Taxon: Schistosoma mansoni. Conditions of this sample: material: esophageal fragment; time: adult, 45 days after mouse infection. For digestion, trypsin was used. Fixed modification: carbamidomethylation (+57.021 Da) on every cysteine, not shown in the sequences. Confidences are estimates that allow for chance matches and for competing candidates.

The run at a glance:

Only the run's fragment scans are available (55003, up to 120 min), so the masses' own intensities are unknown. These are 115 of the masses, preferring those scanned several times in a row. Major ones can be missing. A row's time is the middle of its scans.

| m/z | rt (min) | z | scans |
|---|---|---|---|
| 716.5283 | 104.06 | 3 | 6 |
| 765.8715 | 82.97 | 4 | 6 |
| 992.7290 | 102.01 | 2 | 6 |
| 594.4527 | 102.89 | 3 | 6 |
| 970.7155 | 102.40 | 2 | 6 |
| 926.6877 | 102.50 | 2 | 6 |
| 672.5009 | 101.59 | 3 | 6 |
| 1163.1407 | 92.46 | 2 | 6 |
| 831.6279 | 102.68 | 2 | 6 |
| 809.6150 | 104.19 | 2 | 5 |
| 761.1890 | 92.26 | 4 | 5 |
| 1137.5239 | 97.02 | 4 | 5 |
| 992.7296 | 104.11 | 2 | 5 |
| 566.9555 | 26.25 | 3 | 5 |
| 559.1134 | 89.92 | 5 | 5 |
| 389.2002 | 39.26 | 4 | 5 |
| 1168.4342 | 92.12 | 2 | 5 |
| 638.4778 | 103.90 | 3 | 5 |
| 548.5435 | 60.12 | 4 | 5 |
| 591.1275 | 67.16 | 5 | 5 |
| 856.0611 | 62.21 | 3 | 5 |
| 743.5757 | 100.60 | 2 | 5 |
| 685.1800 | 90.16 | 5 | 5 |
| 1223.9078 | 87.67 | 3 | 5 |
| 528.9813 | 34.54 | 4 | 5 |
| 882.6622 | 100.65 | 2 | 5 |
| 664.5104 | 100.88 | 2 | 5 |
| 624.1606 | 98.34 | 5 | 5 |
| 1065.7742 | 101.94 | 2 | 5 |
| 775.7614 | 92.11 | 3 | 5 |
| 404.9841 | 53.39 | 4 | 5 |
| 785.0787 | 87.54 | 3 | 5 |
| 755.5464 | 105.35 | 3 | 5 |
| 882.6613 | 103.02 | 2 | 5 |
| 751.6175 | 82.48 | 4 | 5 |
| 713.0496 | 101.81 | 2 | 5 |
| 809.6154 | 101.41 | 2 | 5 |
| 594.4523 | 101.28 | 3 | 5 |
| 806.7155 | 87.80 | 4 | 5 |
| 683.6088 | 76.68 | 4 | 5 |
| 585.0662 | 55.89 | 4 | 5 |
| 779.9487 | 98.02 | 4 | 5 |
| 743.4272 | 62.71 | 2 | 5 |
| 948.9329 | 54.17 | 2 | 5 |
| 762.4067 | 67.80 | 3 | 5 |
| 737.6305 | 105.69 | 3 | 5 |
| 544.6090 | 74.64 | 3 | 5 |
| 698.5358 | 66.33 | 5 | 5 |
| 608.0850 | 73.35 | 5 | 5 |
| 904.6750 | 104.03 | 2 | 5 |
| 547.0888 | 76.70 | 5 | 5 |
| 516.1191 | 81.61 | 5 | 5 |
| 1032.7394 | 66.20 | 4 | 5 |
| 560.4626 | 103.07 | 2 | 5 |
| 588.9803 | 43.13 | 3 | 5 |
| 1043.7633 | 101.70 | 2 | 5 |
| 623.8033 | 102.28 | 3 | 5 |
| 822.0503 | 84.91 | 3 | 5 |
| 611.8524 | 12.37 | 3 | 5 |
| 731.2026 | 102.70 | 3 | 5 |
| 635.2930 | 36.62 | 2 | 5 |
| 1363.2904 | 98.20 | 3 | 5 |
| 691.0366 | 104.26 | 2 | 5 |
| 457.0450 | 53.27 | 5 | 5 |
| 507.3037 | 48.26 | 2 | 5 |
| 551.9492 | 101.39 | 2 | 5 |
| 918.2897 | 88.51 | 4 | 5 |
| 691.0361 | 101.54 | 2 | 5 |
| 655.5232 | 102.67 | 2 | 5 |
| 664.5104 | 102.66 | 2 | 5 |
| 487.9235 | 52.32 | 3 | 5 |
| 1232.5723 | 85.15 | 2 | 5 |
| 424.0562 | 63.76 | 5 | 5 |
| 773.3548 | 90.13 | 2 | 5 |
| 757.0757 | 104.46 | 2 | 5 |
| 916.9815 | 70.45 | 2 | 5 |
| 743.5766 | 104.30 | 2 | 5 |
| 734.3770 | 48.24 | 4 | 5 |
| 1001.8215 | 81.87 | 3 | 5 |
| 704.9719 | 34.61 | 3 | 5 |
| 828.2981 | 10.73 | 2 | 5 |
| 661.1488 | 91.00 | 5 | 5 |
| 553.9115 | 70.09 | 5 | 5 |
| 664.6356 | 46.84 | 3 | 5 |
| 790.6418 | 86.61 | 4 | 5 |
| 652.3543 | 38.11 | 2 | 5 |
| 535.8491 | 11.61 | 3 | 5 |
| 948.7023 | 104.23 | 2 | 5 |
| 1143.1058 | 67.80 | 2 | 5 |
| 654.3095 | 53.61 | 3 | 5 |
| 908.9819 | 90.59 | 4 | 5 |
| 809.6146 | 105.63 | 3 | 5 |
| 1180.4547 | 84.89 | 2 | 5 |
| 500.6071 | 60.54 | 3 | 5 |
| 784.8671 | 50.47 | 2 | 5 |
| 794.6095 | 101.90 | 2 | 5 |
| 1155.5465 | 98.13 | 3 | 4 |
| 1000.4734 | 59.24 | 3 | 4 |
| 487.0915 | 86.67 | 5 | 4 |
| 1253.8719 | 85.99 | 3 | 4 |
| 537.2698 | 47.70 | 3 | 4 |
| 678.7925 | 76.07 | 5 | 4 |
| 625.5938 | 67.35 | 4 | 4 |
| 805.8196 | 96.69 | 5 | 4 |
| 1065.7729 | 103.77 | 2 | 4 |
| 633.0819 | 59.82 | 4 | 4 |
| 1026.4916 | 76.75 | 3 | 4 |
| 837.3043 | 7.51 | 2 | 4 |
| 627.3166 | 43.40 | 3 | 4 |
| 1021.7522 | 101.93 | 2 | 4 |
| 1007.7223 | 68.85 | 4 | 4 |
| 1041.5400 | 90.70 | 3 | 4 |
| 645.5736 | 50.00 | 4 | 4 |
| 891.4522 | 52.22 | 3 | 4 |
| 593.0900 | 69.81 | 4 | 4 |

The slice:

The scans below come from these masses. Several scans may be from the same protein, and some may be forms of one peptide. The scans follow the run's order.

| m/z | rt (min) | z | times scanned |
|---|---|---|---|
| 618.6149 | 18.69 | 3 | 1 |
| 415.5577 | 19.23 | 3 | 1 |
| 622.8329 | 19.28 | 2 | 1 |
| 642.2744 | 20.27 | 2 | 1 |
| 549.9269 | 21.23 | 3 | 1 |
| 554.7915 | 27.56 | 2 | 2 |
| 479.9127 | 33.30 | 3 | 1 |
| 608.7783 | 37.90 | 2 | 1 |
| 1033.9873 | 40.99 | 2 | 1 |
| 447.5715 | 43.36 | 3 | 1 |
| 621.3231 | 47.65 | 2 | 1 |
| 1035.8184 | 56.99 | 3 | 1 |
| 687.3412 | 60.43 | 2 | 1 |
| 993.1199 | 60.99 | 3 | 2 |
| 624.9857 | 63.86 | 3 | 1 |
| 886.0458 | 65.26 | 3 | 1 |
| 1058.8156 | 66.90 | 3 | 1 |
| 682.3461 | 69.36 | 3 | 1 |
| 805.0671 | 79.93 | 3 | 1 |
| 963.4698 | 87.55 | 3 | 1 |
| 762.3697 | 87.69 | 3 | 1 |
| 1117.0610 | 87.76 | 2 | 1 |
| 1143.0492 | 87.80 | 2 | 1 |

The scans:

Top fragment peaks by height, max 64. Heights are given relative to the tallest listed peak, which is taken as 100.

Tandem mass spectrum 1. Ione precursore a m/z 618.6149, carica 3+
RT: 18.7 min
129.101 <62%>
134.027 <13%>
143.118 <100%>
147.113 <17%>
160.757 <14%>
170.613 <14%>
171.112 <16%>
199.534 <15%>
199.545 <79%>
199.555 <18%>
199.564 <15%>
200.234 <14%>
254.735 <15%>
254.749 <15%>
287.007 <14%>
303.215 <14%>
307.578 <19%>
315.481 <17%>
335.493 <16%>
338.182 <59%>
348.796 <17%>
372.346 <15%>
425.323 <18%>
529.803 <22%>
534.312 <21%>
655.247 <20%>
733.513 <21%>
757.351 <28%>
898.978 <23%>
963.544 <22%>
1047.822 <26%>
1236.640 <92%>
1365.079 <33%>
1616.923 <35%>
Peptide call: no confident match

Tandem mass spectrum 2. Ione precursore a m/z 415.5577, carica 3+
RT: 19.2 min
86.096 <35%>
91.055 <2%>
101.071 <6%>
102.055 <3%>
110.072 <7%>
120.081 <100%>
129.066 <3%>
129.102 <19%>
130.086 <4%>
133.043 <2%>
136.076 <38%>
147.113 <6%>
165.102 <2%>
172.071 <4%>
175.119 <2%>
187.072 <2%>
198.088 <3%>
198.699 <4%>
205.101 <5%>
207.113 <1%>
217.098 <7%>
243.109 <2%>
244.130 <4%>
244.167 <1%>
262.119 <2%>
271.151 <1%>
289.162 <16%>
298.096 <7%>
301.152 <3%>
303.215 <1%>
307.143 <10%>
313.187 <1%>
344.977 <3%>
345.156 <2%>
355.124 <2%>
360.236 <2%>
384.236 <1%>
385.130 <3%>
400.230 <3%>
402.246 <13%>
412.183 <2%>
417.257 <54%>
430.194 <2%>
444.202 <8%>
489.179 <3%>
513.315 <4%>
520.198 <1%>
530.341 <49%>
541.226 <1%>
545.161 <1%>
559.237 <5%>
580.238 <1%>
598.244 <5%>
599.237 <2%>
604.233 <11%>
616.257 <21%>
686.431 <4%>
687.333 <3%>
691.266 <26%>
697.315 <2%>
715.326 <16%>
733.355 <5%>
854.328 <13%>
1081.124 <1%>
Peptide call: KDEGEGVLGGRK
Confidence: secure, 99%
Peaks accounted for:
417.26 → y4
530.34 → y5
86.10 → imm(L/I)
616.26 → b6
129.10 → y1-H2O
715.33 → b7
147.11 → y1
559.24 → b5
598.24 → b6-H2O
686.43 → y7
130.09 → y1-NH3
244.13 → b2
513.32 → y5-NH3
687.33 → a7
400.23 → y4-NH3
102.06 → imm(E)
412.18 → b4-H2O
360.24 → y3
599.24 → b6-NH3
430.19 → b4
697.32 → b7-H2O
384.24 → internal-LGGR
271.15 → internal-GGR
541.23 → b5-H2O
303.22 → y2

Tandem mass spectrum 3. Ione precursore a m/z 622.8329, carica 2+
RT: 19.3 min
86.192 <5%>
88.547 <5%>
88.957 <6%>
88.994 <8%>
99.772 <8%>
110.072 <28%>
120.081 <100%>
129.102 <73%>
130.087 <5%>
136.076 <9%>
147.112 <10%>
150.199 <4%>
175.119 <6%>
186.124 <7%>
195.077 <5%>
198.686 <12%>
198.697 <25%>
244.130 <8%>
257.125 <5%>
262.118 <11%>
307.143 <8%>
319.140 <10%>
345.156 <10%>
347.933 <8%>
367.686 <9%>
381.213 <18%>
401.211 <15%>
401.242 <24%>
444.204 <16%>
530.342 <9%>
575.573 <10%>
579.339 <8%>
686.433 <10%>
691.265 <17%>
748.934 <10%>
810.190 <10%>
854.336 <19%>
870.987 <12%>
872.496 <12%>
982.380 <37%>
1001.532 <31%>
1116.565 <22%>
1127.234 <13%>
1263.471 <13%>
The same neutral mass as scan 2, in a different charge state and at about the same time. The peaks in common include that scan's b2, y1, y5 and y7.
Peptide call: KDEGEGVLGGRK
Confidence: secure, 99%
Peaks accounted for:
129.10 → y1-H2O
1001.53 → y10
1116.57 → y11
872.50 → y9
686.43 → y7
147.11 → y1
530.34 → y5
244.13 → b2
130.09 → y1-NH3

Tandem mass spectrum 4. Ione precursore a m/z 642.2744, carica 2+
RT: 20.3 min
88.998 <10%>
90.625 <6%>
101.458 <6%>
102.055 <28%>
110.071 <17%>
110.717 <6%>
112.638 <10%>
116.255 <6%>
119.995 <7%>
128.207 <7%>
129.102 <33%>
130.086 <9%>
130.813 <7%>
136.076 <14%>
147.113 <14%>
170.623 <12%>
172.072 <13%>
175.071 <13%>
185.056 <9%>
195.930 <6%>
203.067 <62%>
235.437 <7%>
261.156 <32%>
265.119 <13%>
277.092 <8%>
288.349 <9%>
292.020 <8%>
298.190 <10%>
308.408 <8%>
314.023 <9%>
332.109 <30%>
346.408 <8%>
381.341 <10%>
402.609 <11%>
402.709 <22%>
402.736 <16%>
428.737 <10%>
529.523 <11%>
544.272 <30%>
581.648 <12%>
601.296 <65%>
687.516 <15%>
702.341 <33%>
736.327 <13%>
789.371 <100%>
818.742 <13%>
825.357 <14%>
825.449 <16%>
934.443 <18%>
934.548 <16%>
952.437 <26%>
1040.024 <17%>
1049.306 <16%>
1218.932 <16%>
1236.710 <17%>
Peptide call: SDEYSTGPGEGGK
Confidence: secure, 99%
Peaks accounted for:
789.37 → y9
601.30 → y7
203.07 → b2
702.34 → y8
129.10 → y1-H2O
261.16 → y3
332.11 → b3
544.27 → y6
102.06 → imm(E)
952.44 → y10
136.08 → imm(Y)
147.11 → y1
175.07 → a2
130.09 → y1-NH3
185.06 → b2-H2O

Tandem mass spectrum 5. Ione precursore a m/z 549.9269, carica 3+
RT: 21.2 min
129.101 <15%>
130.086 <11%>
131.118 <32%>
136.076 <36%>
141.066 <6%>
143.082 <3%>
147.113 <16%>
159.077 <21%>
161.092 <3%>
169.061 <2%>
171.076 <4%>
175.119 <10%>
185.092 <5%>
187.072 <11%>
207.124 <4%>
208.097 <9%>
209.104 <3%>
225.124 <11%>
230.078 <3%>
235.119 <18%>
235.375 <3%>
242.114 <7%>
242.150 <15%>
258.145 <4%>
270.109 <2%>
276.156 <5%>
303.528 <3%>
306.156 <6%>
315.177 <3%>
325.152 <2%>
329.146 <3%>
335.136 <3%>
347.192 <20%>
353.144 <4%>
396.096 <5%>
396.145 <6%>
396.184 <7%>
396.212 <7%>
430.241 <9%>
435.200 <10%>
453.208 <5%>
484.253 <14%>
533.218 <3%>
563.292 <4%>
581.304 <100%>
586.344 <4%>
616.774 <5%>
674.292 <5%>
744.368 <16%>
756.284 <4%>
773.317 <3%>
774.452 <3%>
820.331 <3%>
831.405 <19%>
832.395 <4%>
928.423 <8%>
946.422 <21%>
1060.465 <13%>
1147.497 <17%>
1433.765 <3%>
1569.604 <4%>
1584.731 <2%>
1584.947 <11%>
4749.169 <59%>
Peptide call: IQGTTSNDSYPHAEK
Confidence: secure, 99%
Peaks accounted for:
581.30 → y5
136.08 → imm(Y)
946.42 → y8
159.08 → internal-GT
347.19 → y3
831.41 → y7
235.12 → internal-PH
1147.50 → y10
147.11 → y1
744.37 → y6
129.10 → y1-H2O
242.15 → b2
484.25 → y4
1060.47 → y9
225.12 → b2-NH3
130.09 → y1-NH3
435.20 → internal-PHAE
928.42 → y8-H2O
306.16 → internal-PHA
141.07 → internal-GT-H2O
276.16 → y2
258.15 → y2-H2O
207.12 → internal-PH-CO
563.29 → y5-H2O
209.10 → internal-HA
230.08 → internal-ND

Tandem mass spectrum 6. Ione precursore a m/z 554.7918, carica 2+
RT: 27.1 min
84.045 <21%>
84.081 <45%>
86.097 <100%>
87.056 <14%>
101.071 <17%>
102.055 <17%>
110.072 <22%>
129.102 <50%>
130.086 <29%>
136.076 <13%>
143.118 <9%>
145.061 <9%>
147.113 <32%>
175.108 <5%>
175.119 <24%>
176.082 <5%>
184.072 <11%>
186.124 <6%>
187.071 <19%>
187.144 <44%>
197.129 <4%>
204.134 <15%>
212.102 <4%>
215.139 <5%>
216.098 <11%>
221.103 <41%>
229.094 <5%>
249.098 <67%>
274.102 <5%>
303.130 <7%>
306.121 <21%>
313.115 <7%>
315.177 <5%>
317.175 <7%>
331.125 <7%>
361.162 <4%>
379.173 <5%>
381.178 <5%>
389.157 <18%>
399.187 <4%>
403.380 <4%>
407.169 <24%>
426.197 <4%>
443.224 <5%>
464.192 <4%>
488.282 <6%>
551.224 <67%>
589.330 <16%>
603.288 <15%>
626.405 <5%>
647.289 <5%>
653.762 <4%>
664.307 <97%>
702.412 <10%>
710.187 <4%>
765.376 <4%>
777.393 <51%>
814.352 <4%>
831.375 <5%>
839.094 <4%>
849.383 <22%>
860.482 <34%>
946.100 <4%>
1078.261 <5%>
Peptide call: [-17.0265]-QHGTLTNNIK
Confidence: secure, 99%
Peaks accounted for:
86.10 → imm(L/I)
249.10 → b2
129.10 → y1-H2O
84.08 → imm(K-NH3)
187.14 → internal-TL-CO
221.10 → a2
860.48 → y8
147.11 → y1
130.09 → y1-NH3
407.17 → b4
849.38 → b8
110.07 → imm(H)
84.05 → a1
306.12 → b3
389.16 → b4-H2O
101.07 → imm(Q)
589.33 → y5
603.29 → b6-H2O
87.06 → imm(N)
216.10 → internal-TN
702.41 → y6
488.28 → y4
443.22 → internal-LTNN
831.38 → b8-H2O
229.09 → internal-NN
215.14 → internal-TL
379.17 → a4
197.13 → internal-TL-H2O

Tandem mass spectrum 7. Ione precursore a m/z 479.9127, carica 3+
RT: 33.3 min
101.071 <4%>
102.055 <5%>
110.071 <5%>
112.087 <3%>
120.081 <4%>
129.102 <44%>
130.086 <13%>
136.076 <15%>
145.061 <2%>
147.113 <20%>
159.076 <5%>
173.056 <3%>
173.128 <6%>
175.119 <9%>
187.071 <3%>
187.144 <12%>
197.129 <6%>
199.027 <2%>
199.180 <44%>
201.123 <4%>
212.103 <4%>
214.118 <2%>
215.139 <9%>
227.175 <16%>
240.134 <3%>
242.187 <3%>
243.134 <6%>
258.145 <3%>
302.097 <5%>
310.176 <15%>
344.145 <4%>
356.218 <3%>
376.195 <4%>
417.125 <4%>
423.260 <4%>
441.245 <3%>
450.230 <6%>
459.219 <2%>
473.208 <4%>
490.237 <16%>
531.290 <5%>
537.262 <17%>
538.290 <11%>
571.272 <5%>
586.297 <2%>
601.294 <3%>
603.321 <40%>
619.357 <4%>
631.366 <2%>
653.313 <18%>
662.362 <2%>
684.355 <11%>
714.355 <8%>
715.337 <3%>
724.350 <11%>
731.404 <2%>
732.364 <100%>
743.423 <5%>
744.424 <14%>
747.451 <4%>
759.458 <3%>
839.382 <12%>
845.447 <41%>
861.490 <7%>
Peptide call: IKVNGSDADDLYK
Confidence: secure, 99%
Peaks accounted for:
129.10 → y1-H2O
147.11 → y1
653.31 → y5
310.18 → y2
136.08 → imm(Y)
130.09 → y1-NH3
839.38 → y7
724.35 → y6
538.29 → y4
423.26 → y3
242.19 → b2
Likely also present: ILELNSNR, 2+, precursor 479.77. Ions: y1 175.12, b2 227.18, b3 356.22, y3 376.20, y4 490.24, y5 603.32, y6 732.36, y7 845.45

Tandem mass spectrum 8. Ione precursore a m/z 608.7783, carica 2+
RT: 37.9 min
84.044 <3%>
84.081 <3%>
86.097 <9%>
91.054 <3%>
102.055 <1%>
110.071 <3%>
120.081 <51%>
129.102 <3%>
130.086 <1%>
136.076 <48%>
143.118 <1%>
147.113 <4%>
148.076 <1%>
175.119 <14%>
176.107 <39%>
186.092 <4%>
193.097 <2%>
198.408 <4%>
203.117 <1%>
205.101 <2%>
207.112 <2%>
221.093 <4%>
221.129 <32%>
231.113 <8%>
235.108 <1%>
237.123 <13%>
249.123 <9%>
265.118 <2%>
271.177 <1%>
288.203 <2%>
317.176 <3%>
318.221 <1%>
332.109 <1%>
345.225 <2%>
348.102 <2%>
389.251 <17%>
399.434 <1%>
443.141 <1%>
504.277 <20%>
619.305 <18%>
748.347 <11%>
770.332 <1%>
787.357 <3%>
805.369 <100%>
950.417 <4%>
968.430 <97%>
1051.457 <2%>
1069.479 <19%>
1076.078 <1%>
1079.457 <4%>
Peptide call: FTYGEDDTIR
Confidence: secure, 99%
Peaks accounted for:
805.37 → y7
968.43 → y8
120.08 → imm(F)
136.08 → imm(Y)
221.13 → a2
504.28 → y4
1069.48 → y9
619.31 → y5
389.25 → y3
175.12 → y1
237.12 → internal-TY-CO
748.35 → y6
249.12 → b2
86.10 → imm(L/I)
231.11 → b2-H2O
950.42 → y8-H2O
221.09 → internal-YG
84.04 → imm(E-H2O)
787.36 → y7-H2O
193.10 → internal-YG-CO
288.20 → y2
265.12 → internal-TY
332.11 → internal-DDT
271.18 → y2-NH3
102.06 → imm(E)

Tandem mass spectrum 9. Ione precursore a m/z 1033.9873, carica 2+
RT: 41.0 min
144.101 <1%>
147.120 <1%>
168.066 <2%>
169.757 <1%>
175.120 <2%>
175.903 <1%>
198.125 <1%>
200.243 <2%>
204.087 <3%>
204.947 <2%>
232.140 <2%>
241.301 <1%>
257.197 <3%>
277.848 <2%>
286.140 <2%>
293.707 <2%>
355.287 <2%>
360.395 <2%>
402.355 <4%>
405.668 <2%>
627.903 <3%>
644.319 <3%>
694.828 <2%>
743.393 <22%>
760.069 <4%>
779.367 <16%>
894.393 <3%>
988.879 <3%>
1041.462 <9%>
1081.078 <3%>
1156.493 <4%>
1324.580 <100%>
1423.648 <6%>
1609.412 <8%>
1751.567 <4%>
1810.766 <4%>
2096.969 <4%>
Peptide call: KKEEEVPADFDFSSPEGR
Confidence: secure, 99%
Peaks accounted for:
1324.58 → y12
743.39 → b6
779.37 → y7
1041.46 → y9
1423.65 → y13
1156.49 → y10
1810.77 → y16
257.20 → b2
894.39 → y8
644.32 → b5
232.14 → y2
175.12 → y1

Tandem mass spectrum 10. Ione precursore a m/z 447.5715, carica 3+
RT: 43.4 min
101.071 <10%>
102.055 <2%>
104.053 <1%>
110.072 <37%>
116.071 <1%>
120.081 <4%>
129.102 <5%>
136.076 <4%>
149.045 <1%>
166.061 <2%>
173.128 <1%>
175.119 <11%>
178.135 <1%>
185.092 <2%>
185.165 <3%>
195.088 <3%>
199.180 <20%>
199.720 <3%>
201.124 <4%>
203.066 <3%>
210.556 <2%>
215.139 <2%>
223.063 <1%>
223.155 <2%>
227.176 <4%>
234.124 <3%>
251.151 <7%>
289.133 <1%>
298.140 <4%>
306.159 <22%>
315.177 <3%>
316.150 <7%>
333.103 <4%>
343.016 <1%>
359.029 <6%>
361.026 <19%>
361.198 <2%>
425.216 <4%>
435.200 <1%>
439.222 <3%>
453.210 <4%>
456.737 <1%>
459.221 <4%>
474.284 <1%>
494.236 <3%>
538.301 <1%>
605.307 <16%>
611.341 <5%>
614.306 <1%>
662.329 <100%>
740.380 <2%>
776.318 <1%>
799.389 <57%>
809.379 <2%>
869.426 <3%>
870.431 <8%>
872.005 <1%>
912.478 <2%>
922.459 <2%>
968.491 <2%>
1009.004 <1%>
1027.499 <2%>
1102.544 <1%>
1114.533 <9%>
Peptide call: ILSDLHGGLEMR
Confidence: secure, 99%
Peaks accounted for:
662.33 → y6
799.39 → y7
110.07 → imm(H)
306.16 → y2
199.18 → a2
605.31 → y5
175.12 → y1
1114.53 → y10
316.15 → internal-LSD
251.15 → internal-LH
201.12 → internal-LS
227.18 → b2
298.14 → internal-LSD-H2O
453.21 → internal-SDLH
195.09 → internal-HG
203.07 → internal-SD
1027.50 → y9
223.16 → internal-LH-CO
102.06 → imm(E)
912.48 → y8
289.13 → y2-NH3
104.05 → imm(M)
614.31 → y11^2+
456.74 → y8^2+
173.13 → internal-LS-CO
435.20 → y3

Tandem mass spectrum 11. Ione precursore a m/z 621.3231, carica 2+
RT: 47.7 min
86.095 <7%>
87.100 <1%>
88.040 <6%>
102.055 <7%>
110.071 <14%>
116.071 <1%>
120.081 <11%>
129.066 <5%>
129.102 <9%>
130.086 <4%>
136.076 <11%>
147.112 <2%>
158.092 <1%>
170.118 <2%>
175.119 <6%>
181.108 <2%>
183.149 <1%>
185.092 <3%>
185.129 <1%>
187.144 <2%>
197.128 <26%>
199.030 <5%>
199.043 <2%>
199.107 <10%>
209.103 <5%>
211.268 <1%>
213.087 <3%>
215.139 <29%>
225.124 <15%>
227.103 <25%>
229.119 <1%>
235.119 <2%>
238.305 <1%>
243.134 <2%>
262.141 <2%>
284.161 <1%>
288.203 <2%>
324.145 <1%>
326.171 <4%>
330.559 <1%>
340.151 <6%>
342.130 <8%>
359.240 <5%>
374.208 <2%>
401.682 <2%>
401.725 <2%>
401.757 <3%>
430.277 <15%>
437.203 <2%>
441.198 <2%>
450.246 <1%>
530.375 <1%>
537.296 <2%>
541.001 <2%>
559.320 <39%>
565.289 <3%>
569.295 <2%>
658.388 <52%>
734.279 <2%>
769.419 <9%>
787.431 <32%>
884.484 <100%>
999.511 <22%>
Peptide call: EIDPEVEAALR
Confidence: secure, 99%
Peaks accounted for:
884.48 → y8
658.39 → y6
559.32 → y5
787.43 → y7
215.14 → a2
227.10 → internal-PE
999.51 → y9
430.28 → y4
225.12 → b2-H2O
199.11 → internal-PE-CO
769.42 → y7-H2O
342.13 → internal-DPE
86.10 → imm(L/I)
102.06 → a1
340.15 → b3-H2O
88.04 → imm(D)
175.12 → y1
359.24 → y3
326.17 → internal-IDP
185.09 → internal-DP-CO
213.09 → internal-DP
288.20 → y2
437.20 → b4-H2O
243.13 → b2
441.20 → internal-DPEV
229.12 → internal-ID
185.13 → internal-AL
158.09 → y1-NH3

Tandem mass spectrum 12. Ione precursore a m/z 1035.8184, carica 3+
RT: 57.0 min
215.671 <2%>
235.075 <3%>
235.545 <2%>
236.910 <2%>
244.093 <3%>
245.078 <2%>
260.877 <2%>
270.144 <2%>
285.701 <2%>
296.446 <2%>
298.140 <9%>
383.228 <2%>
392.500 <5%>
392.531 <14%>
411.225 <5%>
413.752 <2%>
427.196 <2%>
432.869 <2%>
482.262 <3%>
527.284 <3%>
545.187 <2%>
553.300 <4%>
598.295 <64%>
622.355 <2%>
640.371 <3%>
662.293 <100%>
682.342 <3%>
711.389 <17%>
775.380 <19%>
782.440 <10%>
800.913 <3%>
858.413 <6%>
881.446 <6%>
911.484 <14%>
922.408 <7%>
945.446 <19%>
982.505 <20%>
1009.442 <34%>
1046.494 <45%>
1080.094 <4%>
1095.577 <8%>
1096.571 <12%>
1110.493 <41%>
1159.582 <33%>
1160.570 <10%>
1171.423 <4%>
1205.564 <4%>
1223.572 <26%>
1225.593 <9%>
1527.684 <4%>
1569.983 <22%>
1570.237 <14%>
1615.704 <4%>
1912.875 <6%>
Peptide call: KTPAELAAEANEADDENILTSM[+15.9949]LPENM[+15.9949]R
Confidence: secure, 99%
Peaks accounted for:
662.29 → y5
598.30 → y5-CH4SO
1046.49 → y9-CH4SO
1110.49 → y9
1009.44 → y8
1159.58 → y10-CH4SO
1223.57 → y10
982.51 → b10
775.38 → y6
945.45 → y8-CH4SO
711.39 → b7
911.48 → b9
1096.57 → b11
782.44 → b8
1225.59 → b12
298.14 → internal-PAE
922.41 → y7
858.41 → y7-CH4SO
411.23 → internal-PAEL
1205.56 → y10-H2O
553.30 → internal-PAELAA
527.28 → b5
640.37 → b6
244.09 → internal-NE
235.08 → internal-SM[+15.9949]
482.26 → internal-PAELA
245.08 → internal-DE
270.14 → internal-TPA
622.36 → b6-H2O

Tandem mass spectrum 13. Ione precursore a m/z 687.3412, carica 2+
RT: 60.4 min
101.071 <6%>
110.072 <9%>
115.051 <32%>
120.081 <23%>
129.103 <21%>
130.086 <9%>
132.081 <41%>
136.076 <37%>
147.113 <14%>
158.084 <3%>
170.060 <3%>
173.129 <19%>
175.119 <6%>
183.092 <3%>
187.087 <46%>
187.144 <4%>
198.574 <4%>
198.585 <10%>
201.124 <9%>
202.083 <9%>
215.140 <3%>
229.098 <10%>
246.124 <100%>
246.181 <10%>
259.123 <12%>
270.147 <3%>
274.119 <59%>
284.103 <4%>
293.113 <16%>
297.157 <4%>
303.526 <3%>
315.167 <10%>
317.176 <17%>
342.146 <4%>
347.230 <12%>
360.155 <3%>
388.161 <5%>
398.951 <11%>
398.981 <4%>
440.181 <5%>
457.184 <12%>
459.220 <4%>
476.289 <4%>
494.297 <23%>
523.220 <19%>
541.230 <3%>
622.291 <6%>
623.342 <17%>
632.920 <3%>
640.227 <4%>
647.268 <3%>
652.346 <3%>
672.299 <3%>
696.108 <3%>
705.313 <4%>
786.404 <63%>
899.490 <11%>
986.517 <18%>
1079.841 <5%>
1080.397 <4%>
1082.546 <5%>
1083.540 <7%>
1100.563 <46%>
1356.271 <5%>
Peptide call: SWNSIYEFTVK
Confidence: secure, 99%
Peaks accounted for:
246.12 → a2
786.40 → y6
274.12 → b2
1100.56 → y9
136.08 → imm(Y)
120.08 → imm(F)
494.30 → y4
129.10 → y1-H2O
173.13 → internal-SI-CO
986.52 → y8
623.34 → y5
293.11 → internal-YE
147.11 → y1
457.18 → b4-H2O
347.23 → y3
899.49 → y7
315.17 → internal-NSI
246.18 → y2
201.12 → internal-SI
202.08 → internal-NS
130.09 → y1-NH3
1083.54 → y9-NH3
1082.55 → y9-H2O
440.18 → internal-YEF
388.16 → b3
297.16 → internal-NSI-H2O
476.29 → y4-H2O
541.23 → internal-YEFT

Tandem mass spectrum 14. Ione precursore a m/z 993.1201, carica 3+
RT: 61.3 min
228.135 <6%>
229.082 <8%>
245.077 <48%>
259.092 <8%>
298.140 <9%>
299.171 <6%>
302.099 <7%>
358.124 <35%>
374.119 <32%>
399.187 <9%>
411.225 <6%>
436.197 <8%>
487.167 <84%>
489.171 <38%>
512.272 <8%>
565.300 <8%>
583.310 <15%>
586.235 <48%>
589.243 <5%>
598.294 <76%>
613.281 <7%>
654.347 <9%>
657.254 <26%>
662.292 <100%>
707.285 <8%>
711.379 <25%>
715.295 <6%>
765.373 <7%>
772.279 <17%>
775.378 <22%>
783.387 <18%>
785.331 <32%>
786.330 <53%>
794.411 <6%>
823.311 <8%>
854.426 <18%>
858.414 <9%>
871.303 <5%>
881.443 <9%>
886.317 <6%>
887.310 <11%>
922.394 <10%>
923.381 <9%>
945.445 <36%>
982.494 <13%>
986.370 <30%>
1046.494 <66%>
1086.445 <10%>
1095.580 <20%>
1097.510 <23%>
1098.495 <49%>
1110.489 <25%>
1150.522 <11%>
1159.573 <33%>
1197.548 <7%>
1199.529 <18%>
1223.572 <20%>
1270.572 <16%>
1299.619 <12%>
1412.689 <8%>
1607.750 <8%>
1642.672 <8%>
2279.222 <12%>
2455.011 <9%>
Against scan 12, the neutral mass is about 128.09 Da lighter. Shared peaks include scan 12's y5, y6, y9 and y10. Moved by the same mass: that scan's b5 to 399.19 (b4 here), b6 to 512.27 (b5 here), b8 to 654.35 (b7 here), b9 to 783.39 (b8 here), b10 to 854.43 (b9 here).
Peptide call: TPAELAAEANEADDENILTSM[+15.9949]LPENM[+15.9949]R
Confidence: secure, 99%
Peaks accounted for:
662.29 → y5
598.29 → y5-CH4SO
1046.49 → y9-CH4SO
945.45 → y8-CH4SO
1159.57 → y10-CH4SO
1110.49 → y9
711.38 → y6-CH4SO
1097.51 → b11
775.38 → y6
1223.57 → y10
854.43 → b9
783.39 → b8
583.31 → b6
1150.52 → b12-H2O
298.14 → internal-PAE
654.35 → b7
399.19 → b4
858.41 → y7-CH4SO
565.30 → b6-H2O
436.20 → y3
512.27 → b5
302.10 → internal-ADD
765.37 → b8-H2O
411.23 → internal-PAEL

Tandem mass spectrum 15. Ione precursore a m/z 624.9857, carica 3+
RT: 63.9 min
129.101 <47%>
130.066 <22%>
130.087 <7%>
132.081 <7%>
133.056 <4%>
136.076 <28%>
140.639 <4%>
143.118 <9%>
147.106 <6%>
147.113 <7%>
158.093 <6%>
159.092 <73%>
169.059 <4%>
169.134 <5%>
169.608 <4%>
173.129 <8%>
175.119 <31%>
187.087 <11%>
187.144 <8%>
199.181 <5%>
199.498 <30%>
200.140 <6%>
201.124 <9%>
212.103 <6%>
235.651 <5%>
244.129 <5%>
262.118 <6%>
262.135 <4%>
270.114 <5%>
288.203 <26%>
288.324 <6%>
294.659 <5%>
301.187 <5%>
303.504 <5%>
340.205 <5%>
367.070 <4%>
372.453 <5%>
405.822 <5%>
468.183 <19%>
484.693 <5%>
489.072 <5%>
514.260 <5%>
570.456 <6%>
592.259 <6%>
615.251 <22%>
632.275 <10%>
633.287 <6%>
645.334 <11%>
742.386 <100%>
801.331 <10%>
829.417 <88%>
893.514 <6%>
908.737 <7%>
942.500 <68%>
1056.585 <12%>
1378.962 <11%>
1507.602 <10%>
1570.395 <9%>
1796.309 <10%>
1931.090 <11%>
Peptide call: QGGNQFWLLSPNNEIR
Confidence: probable, 90%
Peaks accounted for:
742.39 → y6
829.42 → y7
159.09 → imm(W)
942.50 → y8
175.12 → y1
288.20 → y2
615.25 → b6-NH3
468.18 → b5-NH3
645.33 → y5
632.28 → b6
801.33 → b7-NH3
201.12 → internal-LS
173.13 → internal-LS-CO
158.09 → a2
212.10 → internal-PN
514.26 → y4-NH3
169.06 → b2-NH3

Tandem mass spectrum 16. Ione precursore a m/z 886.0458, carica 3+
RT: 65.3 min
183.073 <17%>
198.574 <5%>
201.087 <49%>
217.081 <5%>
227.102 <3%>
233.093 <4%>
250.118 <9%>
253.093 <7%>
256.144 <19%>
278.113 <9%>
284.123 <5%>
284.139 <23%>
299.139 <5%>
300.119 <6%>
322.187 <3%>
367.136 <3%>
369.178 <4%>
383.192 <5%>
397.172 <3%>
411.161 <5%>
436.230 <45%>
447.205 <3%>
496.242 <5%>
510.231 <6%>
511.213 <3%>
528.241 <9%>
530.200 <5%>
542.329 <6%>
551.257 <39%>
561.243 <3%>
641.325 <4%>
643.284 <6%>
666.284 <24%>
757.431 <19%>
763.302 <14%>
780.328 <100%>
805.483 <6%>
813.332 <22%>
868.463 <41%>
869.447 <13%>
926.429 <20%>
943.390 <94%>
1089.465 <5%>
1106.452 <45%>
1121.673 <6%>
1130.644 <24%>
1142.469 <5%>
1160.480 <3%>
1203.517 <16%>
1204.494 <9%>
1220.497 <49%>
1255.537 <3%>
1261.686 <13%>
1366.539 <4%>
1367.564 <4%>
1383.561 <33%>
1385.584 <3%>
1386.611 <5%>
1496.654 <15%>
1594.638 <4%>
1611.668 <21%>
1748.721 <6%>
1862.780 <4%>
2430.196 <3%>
Peptide call: EAFPWYNHDLYNYYNDDNFR
Confidence: secure, 99%
Peaks accounted for:
780.33 → y6
943.39 → y7
1220.50 → y9
201.09 → b2
1106.45 → y8
436.23 → y3
551.26 → y4
1383.56 → y10
666.28 → y5
284.14 → internal-PW
813.33 → internal-PWYNHD
1611.67 → y12
256.14 → internal-PW-CO
1496.65 → y11
763.30 → y6-NH3
250.12 → internal-YN-CO
278.11 → internal-YN
253.09 → internal-HD
1748.72 → y13
1142.47 → b9-H2O
530.20 → internal-YNHD
1366.54 → y10-NH3
1594.64 → y12-NH3
1862.78 → y14
1160.48 → b9
561.24 → internal-PWYN
322.19 → y2
447.21 → internal-PWY
367.14 → internal-NHD

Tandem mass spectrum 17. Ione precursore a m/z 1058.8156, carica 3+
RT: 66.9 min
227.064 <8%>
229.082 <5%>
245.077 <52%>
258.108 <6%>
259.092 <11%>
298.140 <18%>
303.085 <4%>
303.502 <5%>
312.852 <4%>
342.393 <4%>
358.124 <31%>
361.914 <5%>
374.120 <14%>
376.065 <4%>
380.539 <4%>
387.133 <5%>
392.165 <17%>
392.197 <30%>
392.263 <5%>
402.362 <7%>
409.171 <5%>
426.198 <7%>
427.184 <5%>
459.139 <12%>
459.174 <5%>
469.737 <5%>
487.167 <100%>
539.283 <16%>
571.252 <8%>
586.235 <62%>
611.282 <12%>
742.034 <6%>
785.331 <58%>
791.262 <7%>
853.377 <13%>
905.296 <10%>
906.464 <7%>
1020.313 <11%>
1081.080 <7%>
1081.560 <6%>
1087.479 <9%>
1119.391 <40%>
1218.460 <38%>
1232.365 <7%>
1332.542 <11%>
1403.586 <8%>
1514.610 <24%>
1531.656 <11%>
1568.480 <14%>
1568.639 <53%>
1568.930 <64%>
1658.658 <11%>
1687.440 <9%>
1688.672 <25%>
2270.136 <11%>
Peptide call: EDLSPAEQIIFDKGWEDNAYNQYASDR
Confidence: uncertain, 60%
Peaks accounted for:
245.08 → b2
1688.67 → y14
853.38 → y7
611.28 → y5
1087.48 → y9
227.06 → b2-H2O
427.18 → b4-H2O

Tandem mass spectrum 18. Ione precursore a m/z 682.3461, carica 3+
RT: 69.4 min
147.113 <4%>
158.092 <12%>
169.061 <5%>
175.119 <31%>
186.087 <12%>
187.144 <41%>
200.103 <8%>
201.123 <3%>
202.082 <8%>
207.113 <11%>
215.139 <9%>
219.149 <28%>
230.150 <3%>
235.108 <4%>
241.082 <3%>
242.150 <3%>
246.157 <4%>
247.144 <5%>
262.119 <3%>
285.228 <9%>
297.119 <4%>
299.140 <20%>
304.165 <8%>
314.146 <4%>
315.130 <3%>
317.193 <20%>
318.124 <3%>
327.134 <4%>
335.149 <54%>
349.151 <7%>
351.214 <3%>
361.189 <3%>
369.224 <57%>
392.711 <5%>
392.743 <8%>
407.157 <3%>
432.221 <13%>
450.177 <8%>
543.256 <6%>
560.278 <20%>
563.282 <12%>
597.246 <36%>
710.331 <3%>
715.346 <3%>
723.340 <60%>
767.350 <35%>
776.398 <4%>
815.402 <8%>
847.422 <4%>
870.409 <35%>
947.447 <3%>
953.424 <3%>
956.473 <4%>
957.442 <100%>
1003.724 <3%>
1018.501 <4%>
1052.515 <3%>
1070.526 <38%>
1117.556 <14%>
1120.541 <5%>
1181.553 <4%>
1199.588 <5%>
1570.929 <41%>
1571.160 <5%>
Peptide call: TLSNFVNAQLSFYQDAAR
Confidence: probable, 90%
Peaks accounted for:
957.44 → y8
723.34 → y6
187.14 → a2
1070.53 → y9
870.41 → y7
175.12 → y1
219.15 → internal-FV-CO
560.28 → y5
317.19 → y3
432.22 → y4
563.28 → b5
186.09 → internal-NA
158.09 → y1-NH3
207.11 → internal-SF-CO
215.14 → b2
202.08 → internal-SN
200.10 → internal-AQ
815.40 → y14^2+
349.15 → internal-SNF
543.26 → y5-NH3
247.14 → internal-FV
847.42 → b8
235.11 → internal-SF
1181.55 → y10-NH3
776.40 → b7
314.15 → internal-NAQ
246.16 → y2
1052.52 → y9-H2O
315.13 → internal-QDA
407.16 → internal-YQD
242.15 → internal-QL
262.12 → internal-NF
201.12 → internal-LS
361.19 → internal-NFV

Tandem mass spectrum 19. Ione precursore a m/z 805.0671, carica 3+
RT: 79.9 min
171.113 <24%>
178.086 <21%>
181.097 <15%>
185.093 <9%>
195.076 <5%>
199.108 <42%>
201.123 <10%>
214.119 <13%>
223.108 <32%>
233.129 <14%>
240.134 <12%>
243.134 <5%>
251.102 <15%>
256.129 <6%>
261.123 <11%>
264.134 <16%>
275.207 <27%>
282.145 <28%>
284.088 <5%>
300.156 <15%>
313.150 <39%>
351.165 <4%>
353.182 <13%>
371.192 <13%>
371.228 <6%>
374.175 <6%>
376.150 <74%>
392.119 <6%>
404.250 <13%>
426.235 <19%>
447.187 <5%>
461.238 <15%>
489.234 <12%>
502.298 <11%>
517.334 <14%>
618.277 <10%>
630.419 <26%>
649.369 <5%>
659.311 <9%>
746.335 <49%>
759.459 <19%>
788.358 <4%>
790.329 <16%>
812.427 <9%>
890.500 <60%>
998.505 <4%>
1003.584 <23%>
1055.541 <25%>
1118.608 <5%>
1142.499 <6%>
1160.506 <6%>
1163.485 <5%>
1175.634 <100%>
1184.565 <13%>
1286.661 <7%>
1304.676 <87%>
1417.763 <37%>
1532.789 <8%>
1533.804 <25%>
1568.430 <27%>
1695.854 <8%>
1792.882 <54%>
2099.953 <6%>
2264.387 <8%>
Peptide call: YSPTTAPYDIEGDIMELLEKK
Confidence: secure, 99%
Peaks accounted for:
1175.63 → y10
1304.68 → y11
376.15 → internal-PYD
890.50 → y7
199.11 → internal-PT
1417.76 → y12
223.11 → a2
282.15 → internal-PTT-H2O
275.21 → y2
630.42 → y5
171.11 → internal-PT-CO
1003.58 → y8
759.46 → y6
300.16 → internal-PTT
251.10 → b2
181.10 → internal-PT-H2O
233.13 → internal-PY-CO
517.33 → y4
371.19 → internal-PTTA
404.25 → y3
489.23 → internal-PYDI
261.12 → internal-PY
502.30 → y8^2+
618.28 → internal-PYDIE
185.09 → internal-SP
1532.79 → y13
1695.85 → y14
1286.66 → y11-H2O
374.18 → internal-IME
371.23 → y6-H2O^2+
243.13 → internal-IE
1118.61 → y9
447.19 → internal-APYD

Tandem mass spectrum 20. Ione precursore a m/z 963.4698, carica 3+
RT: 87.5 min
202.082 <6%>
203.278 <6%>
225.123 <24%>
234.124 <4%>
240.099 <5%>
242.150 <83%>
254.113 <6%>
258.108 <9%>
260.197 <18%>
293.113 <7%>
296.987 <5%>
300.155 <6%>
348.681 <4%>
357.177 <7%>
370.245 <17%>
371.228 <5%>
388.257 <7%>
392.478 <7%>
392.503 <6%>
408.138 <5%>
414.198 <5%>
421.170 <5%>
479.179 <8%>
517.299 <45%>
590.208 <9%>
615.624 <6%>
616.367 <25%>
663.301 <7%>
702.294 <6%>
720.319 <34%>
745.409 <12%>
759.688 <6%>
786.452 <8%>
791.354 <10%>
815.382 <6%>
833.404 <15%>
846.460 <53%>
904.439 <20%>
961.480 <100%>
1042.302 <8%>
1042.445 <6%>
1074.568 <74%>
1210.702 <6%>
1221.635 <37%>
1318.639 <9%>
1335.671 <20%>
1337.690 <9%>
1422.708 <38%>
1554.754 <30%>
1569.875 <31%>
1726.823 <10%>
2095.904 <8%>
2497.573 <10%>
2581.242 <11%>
Peptide call: IQYEDALAASTTAMSNFLDTEVEQIK
Confidence: secure, 99%
Peaks accounted for:
961.48 → y8
242.15 → b2
1074.57 → y9
846.46 → y7
517.30 → y4
1422.71 → y12
1221.64 → y10
720.32 → b6
616.37 → y5
225.12 → b2-NH3
1335.67 → y11
904.44 → b8
260.20 → y2
370.25 → y3-H2O
833.40 → b7
745.41 → y6
258.11 → internal-EQ
479.18 → internal-YEDA
357.18 → internal-VEQ
388.26 → y3
293.11 → internal-YE
202.08 → internal-SN
300.16 → internal-DAL
421.17 → internal-QYE
408.14 → internal-YED
240.10 → internal-EQ-H2O
371.23 → y3-NH3

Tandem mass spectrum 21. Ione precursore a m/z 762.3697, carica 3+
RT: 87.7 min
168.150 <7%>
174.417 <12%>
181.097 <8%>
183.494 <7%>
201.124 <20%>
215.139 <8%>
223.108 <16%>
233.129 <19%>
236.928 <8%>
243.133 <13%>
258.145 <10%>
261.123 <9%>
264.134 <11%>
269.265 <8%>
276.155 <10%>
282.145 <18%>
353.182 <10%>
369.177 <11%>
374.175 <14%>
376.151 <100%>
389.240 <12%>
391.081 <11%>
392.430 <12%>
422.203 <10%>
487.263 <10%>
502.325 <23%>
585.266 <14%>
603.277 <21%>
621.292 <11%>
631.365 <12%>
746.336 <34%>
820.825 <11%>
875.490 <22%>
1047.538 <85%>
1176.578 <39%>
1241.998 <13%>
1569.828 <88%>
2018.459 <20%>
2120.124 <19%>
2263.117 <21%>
Against scan 19, this peptide measures about 128.09 Da lighter. Moved by the same mass: scan 19's y3 to 276.16 (y2 here), y4 to 389.24 (y3 here), y5 to 502.33 (y4 here), y6 to 631.37 (y5 here), y8 to 875.49 (y7 here).
Peptide call: YSPTTAPYDIEGDIMELLEK
Confidence: probable, 90%
Peaks accounted for:
376.15 → internal-PYD
1047.54 → y9
1176.58 → y10
502.33 → y4
875.49 → y7
603.28 → b6-H2O
223.11 → a2
374.18 → internal-IME
389.24 → y3
631.37 → y5
621.29 → b6
258.15 → y2-H2O
276.16 → y2

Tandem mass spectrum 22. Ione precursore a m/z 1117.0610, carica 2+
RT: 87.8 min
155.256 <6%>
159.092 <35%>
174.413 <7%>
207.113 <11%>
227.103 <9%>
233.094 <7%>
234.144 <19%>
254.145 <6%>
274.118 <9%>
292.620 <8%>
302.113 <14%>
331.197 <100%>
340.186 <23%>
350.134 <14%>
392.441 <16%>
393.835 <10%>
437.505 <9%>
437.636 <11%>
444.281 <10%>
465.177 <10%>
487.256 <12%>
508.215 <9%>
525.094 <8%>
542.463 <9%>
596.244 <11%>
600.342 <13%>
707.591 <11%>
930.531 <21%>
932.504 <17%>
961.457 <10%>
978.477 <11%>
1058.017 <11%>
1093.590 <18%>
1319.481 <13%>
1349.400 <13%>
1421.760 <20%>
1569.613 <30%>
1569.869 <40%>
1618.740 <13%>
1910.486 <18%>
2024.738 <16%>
Peptide call: SFDWYLTNIYPELFIPSK
Confidence: probable, 90%
Peaks accounted for:
331.20 → y3
159.09 → imm(W)
340.19 → internal-PEL
930.53 → y8
1421.76 → y12
234.14 → y2
1093.59 → y9
350.13 → b3
600.34 → internal-PELFI
487.26 → internal-PELF
207.11 → a2
444.28 → y4
465.18 → internal-DWY

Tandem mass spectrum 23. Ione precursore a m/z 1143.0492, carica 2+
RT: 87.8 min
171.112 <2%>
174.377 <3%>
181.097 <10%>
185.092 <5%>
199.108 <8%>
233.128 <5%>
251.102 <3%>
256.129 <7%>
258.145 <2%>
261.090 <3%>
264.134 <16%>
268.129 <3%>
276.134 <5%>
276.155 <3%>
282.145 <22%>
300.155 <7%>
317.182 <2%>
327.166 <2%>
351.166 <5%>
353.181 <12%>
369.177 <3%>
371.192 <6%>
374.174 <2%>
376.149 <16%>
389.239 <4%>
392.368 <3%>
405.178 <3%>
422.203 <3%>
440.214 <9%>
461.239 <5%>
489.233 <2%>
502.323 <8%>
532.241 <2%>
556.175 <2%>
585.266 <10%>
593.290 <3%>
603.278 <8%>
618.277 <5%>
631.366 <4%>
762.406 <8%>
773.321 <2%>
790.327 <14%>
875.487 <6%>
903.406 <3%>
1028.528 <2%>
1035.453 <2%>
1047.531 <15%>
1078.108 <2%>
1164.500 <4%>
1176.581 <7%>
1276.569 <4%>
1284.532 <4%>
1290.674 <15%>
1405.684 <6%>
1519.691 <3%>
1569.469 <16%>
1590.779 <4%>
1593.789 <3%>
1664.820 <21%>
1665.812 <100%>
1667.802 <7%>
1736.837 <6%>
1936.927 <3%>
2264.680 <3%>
Same neutral mass as scan 21, at another charge and at about the same time. The peaks in common include that scan's y2, y3, y4, y5, y7, y9 and y10.
Peptide call: YSPTTAPYDIEGDIMELLEK
Confidence: secure, 99%
Peaks accounted for:
1664.82 → y14
1047.53 → y9
762.41 → y6
603.28 → b6-H2O
502.32 → y4
1176.58 → y10
875.49 → y7
631.37 → y5
389.24 → y3
276.16 → y2
251.10 → b2
258.15 → y2-H2O
532.24 → b5-H2O

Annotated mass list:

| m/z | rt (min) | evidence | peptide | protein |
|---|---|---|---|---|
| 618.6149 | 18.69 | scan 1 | no label | - |
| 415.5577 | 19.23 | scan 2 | KDEGEGVLGGRK | Complexin, putative (A0A3Q0KFR3) |
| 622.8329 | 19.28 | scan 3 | KDEGEGVLGGRK | Complexin, putative (A0A3Q0KFR3) |
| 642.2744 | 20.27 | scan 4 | SDEYSTGPGEGGK | Polypeptide N-acetylgalactosaminyltransferase (A0A3Q0KBU6) |
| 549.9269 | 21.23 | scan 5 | IQGTTSNDSYPHAEK | Sh3-containing grb2-like protein 1 (Endophilin II) (A0A3Q0KKB5) |
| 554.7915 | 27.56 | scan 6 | [-17.0265]-QHGTLTNNIK | GPX1 |
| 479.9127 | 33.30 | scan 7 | IKVNGSDADDLYK | GPX1 |
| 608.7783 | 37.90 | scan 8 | FTYGEDDTIR | Polypeptide N-acetylgalactosaminyltransferase (A0A3Q0KBU6) |
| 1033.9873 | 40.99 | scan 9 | KKEEEVPADFDFSSPEGR | Complexin, putative (A0A3Q0KFR3) |
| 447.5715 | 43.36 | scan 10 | ILSDLHGGLEMR | Sh3-containing grb2-like protein 1 (Endophilin II) (A0A3Q0KKB5) |
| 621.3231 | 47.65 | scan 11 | EIDPEVEAALR | Complexin, putative (A0A3Q0KFR3) |
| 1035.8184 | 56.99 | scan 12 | KTPAELAAEANEADDENILTSM[+15.9949]LPENM[+15.9949]R | Complexin, putative (A0A3Q0KFR3) |
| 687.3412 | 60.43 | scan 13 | SWNSIYEFTVK | GPX1 |
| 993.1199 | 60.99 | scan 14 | TPAELAAEANEADDENILTSM[+15.9949]LPENM[+15.9949]R | Complexin, putative (A0A3Q0KFR3) |
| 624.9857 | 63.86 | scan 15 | QGGNQFWLLSPNNEIR | Polypeptide N-acetylgalactosaminyltransferase (A0A3Q0KBU6) |
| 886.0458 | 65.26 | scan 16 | EAFPWYNHDLYNYYNDDNFR | Hypotheticial protein (A0A3Q0KNE2) |
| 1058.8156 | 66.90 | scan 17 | EDLSPAEQIIFDKGWEDNAYNQYASDR (uncertain) | Polypeptide N-acetylgalactosaminyltransferase (A0A3Q0KBU6), if the peptide is right |
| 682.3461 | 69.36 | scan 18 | TLSNFVNAQLSFYQDAAR | Sh3-containing grb2-like protein 1 (Endophilin II) (A0A3Q0KKB5) |
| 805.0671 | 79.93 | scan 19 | YSPTTAPYDIEGDIMELLEKK | GPX1 |
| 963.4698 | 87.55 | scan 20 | IQYEDALAASTTAMSNFLDTEVEQIK | Sh3-containing grb2-like protein 1 (Endophilin II) (A0A3Q0KKB5) |
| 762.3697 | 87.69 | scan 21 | YSPTTAPYDIEGDIMELLEK | GPX1 |
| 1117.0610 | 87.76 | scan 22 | SFDWYLTNIYPELFIPSK | Polypeptide N-acetylgalactosaminyltransferase (A0A3Q0KBU6) |
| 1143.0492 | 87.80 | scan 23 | YSPTTAPYDIEGDIMELLEK | GPX1 |

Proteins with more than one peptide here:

- Scans 2, 3, 9, 11, 12 and 14: 5 peptides of Complexin, putative (A0A3Q0KFR3). These scans cover residues 25-47, 79-96 and 102-129 of its 153 residues.
- Scans 4, 8, 15 and 22: 4 peptides of Polypeptide N-acetylgalactosaminyltransferase (A0A3Q0KBU6). These scans cover residues 180-192, 543-560, 599-614 and 643-652 of its 697 residues. Scan 17 may belong here too.
- Scans 5, 10, 18 and 20: 4 peptides of Sh3-containing grb2-like protein 1 (Endophilin II) (A0A3Q0KKB5). These scans cover residues 77-91 and 191-246 of its 353 residues.
- Scans 6, 7, 13, 19, 21 and 23: 5 peptides of Glutathione peroxidase (GPX1, Q00277). These scans cover residues 7-17, 104-116, 122-131 and 149-169 of its 169 residues.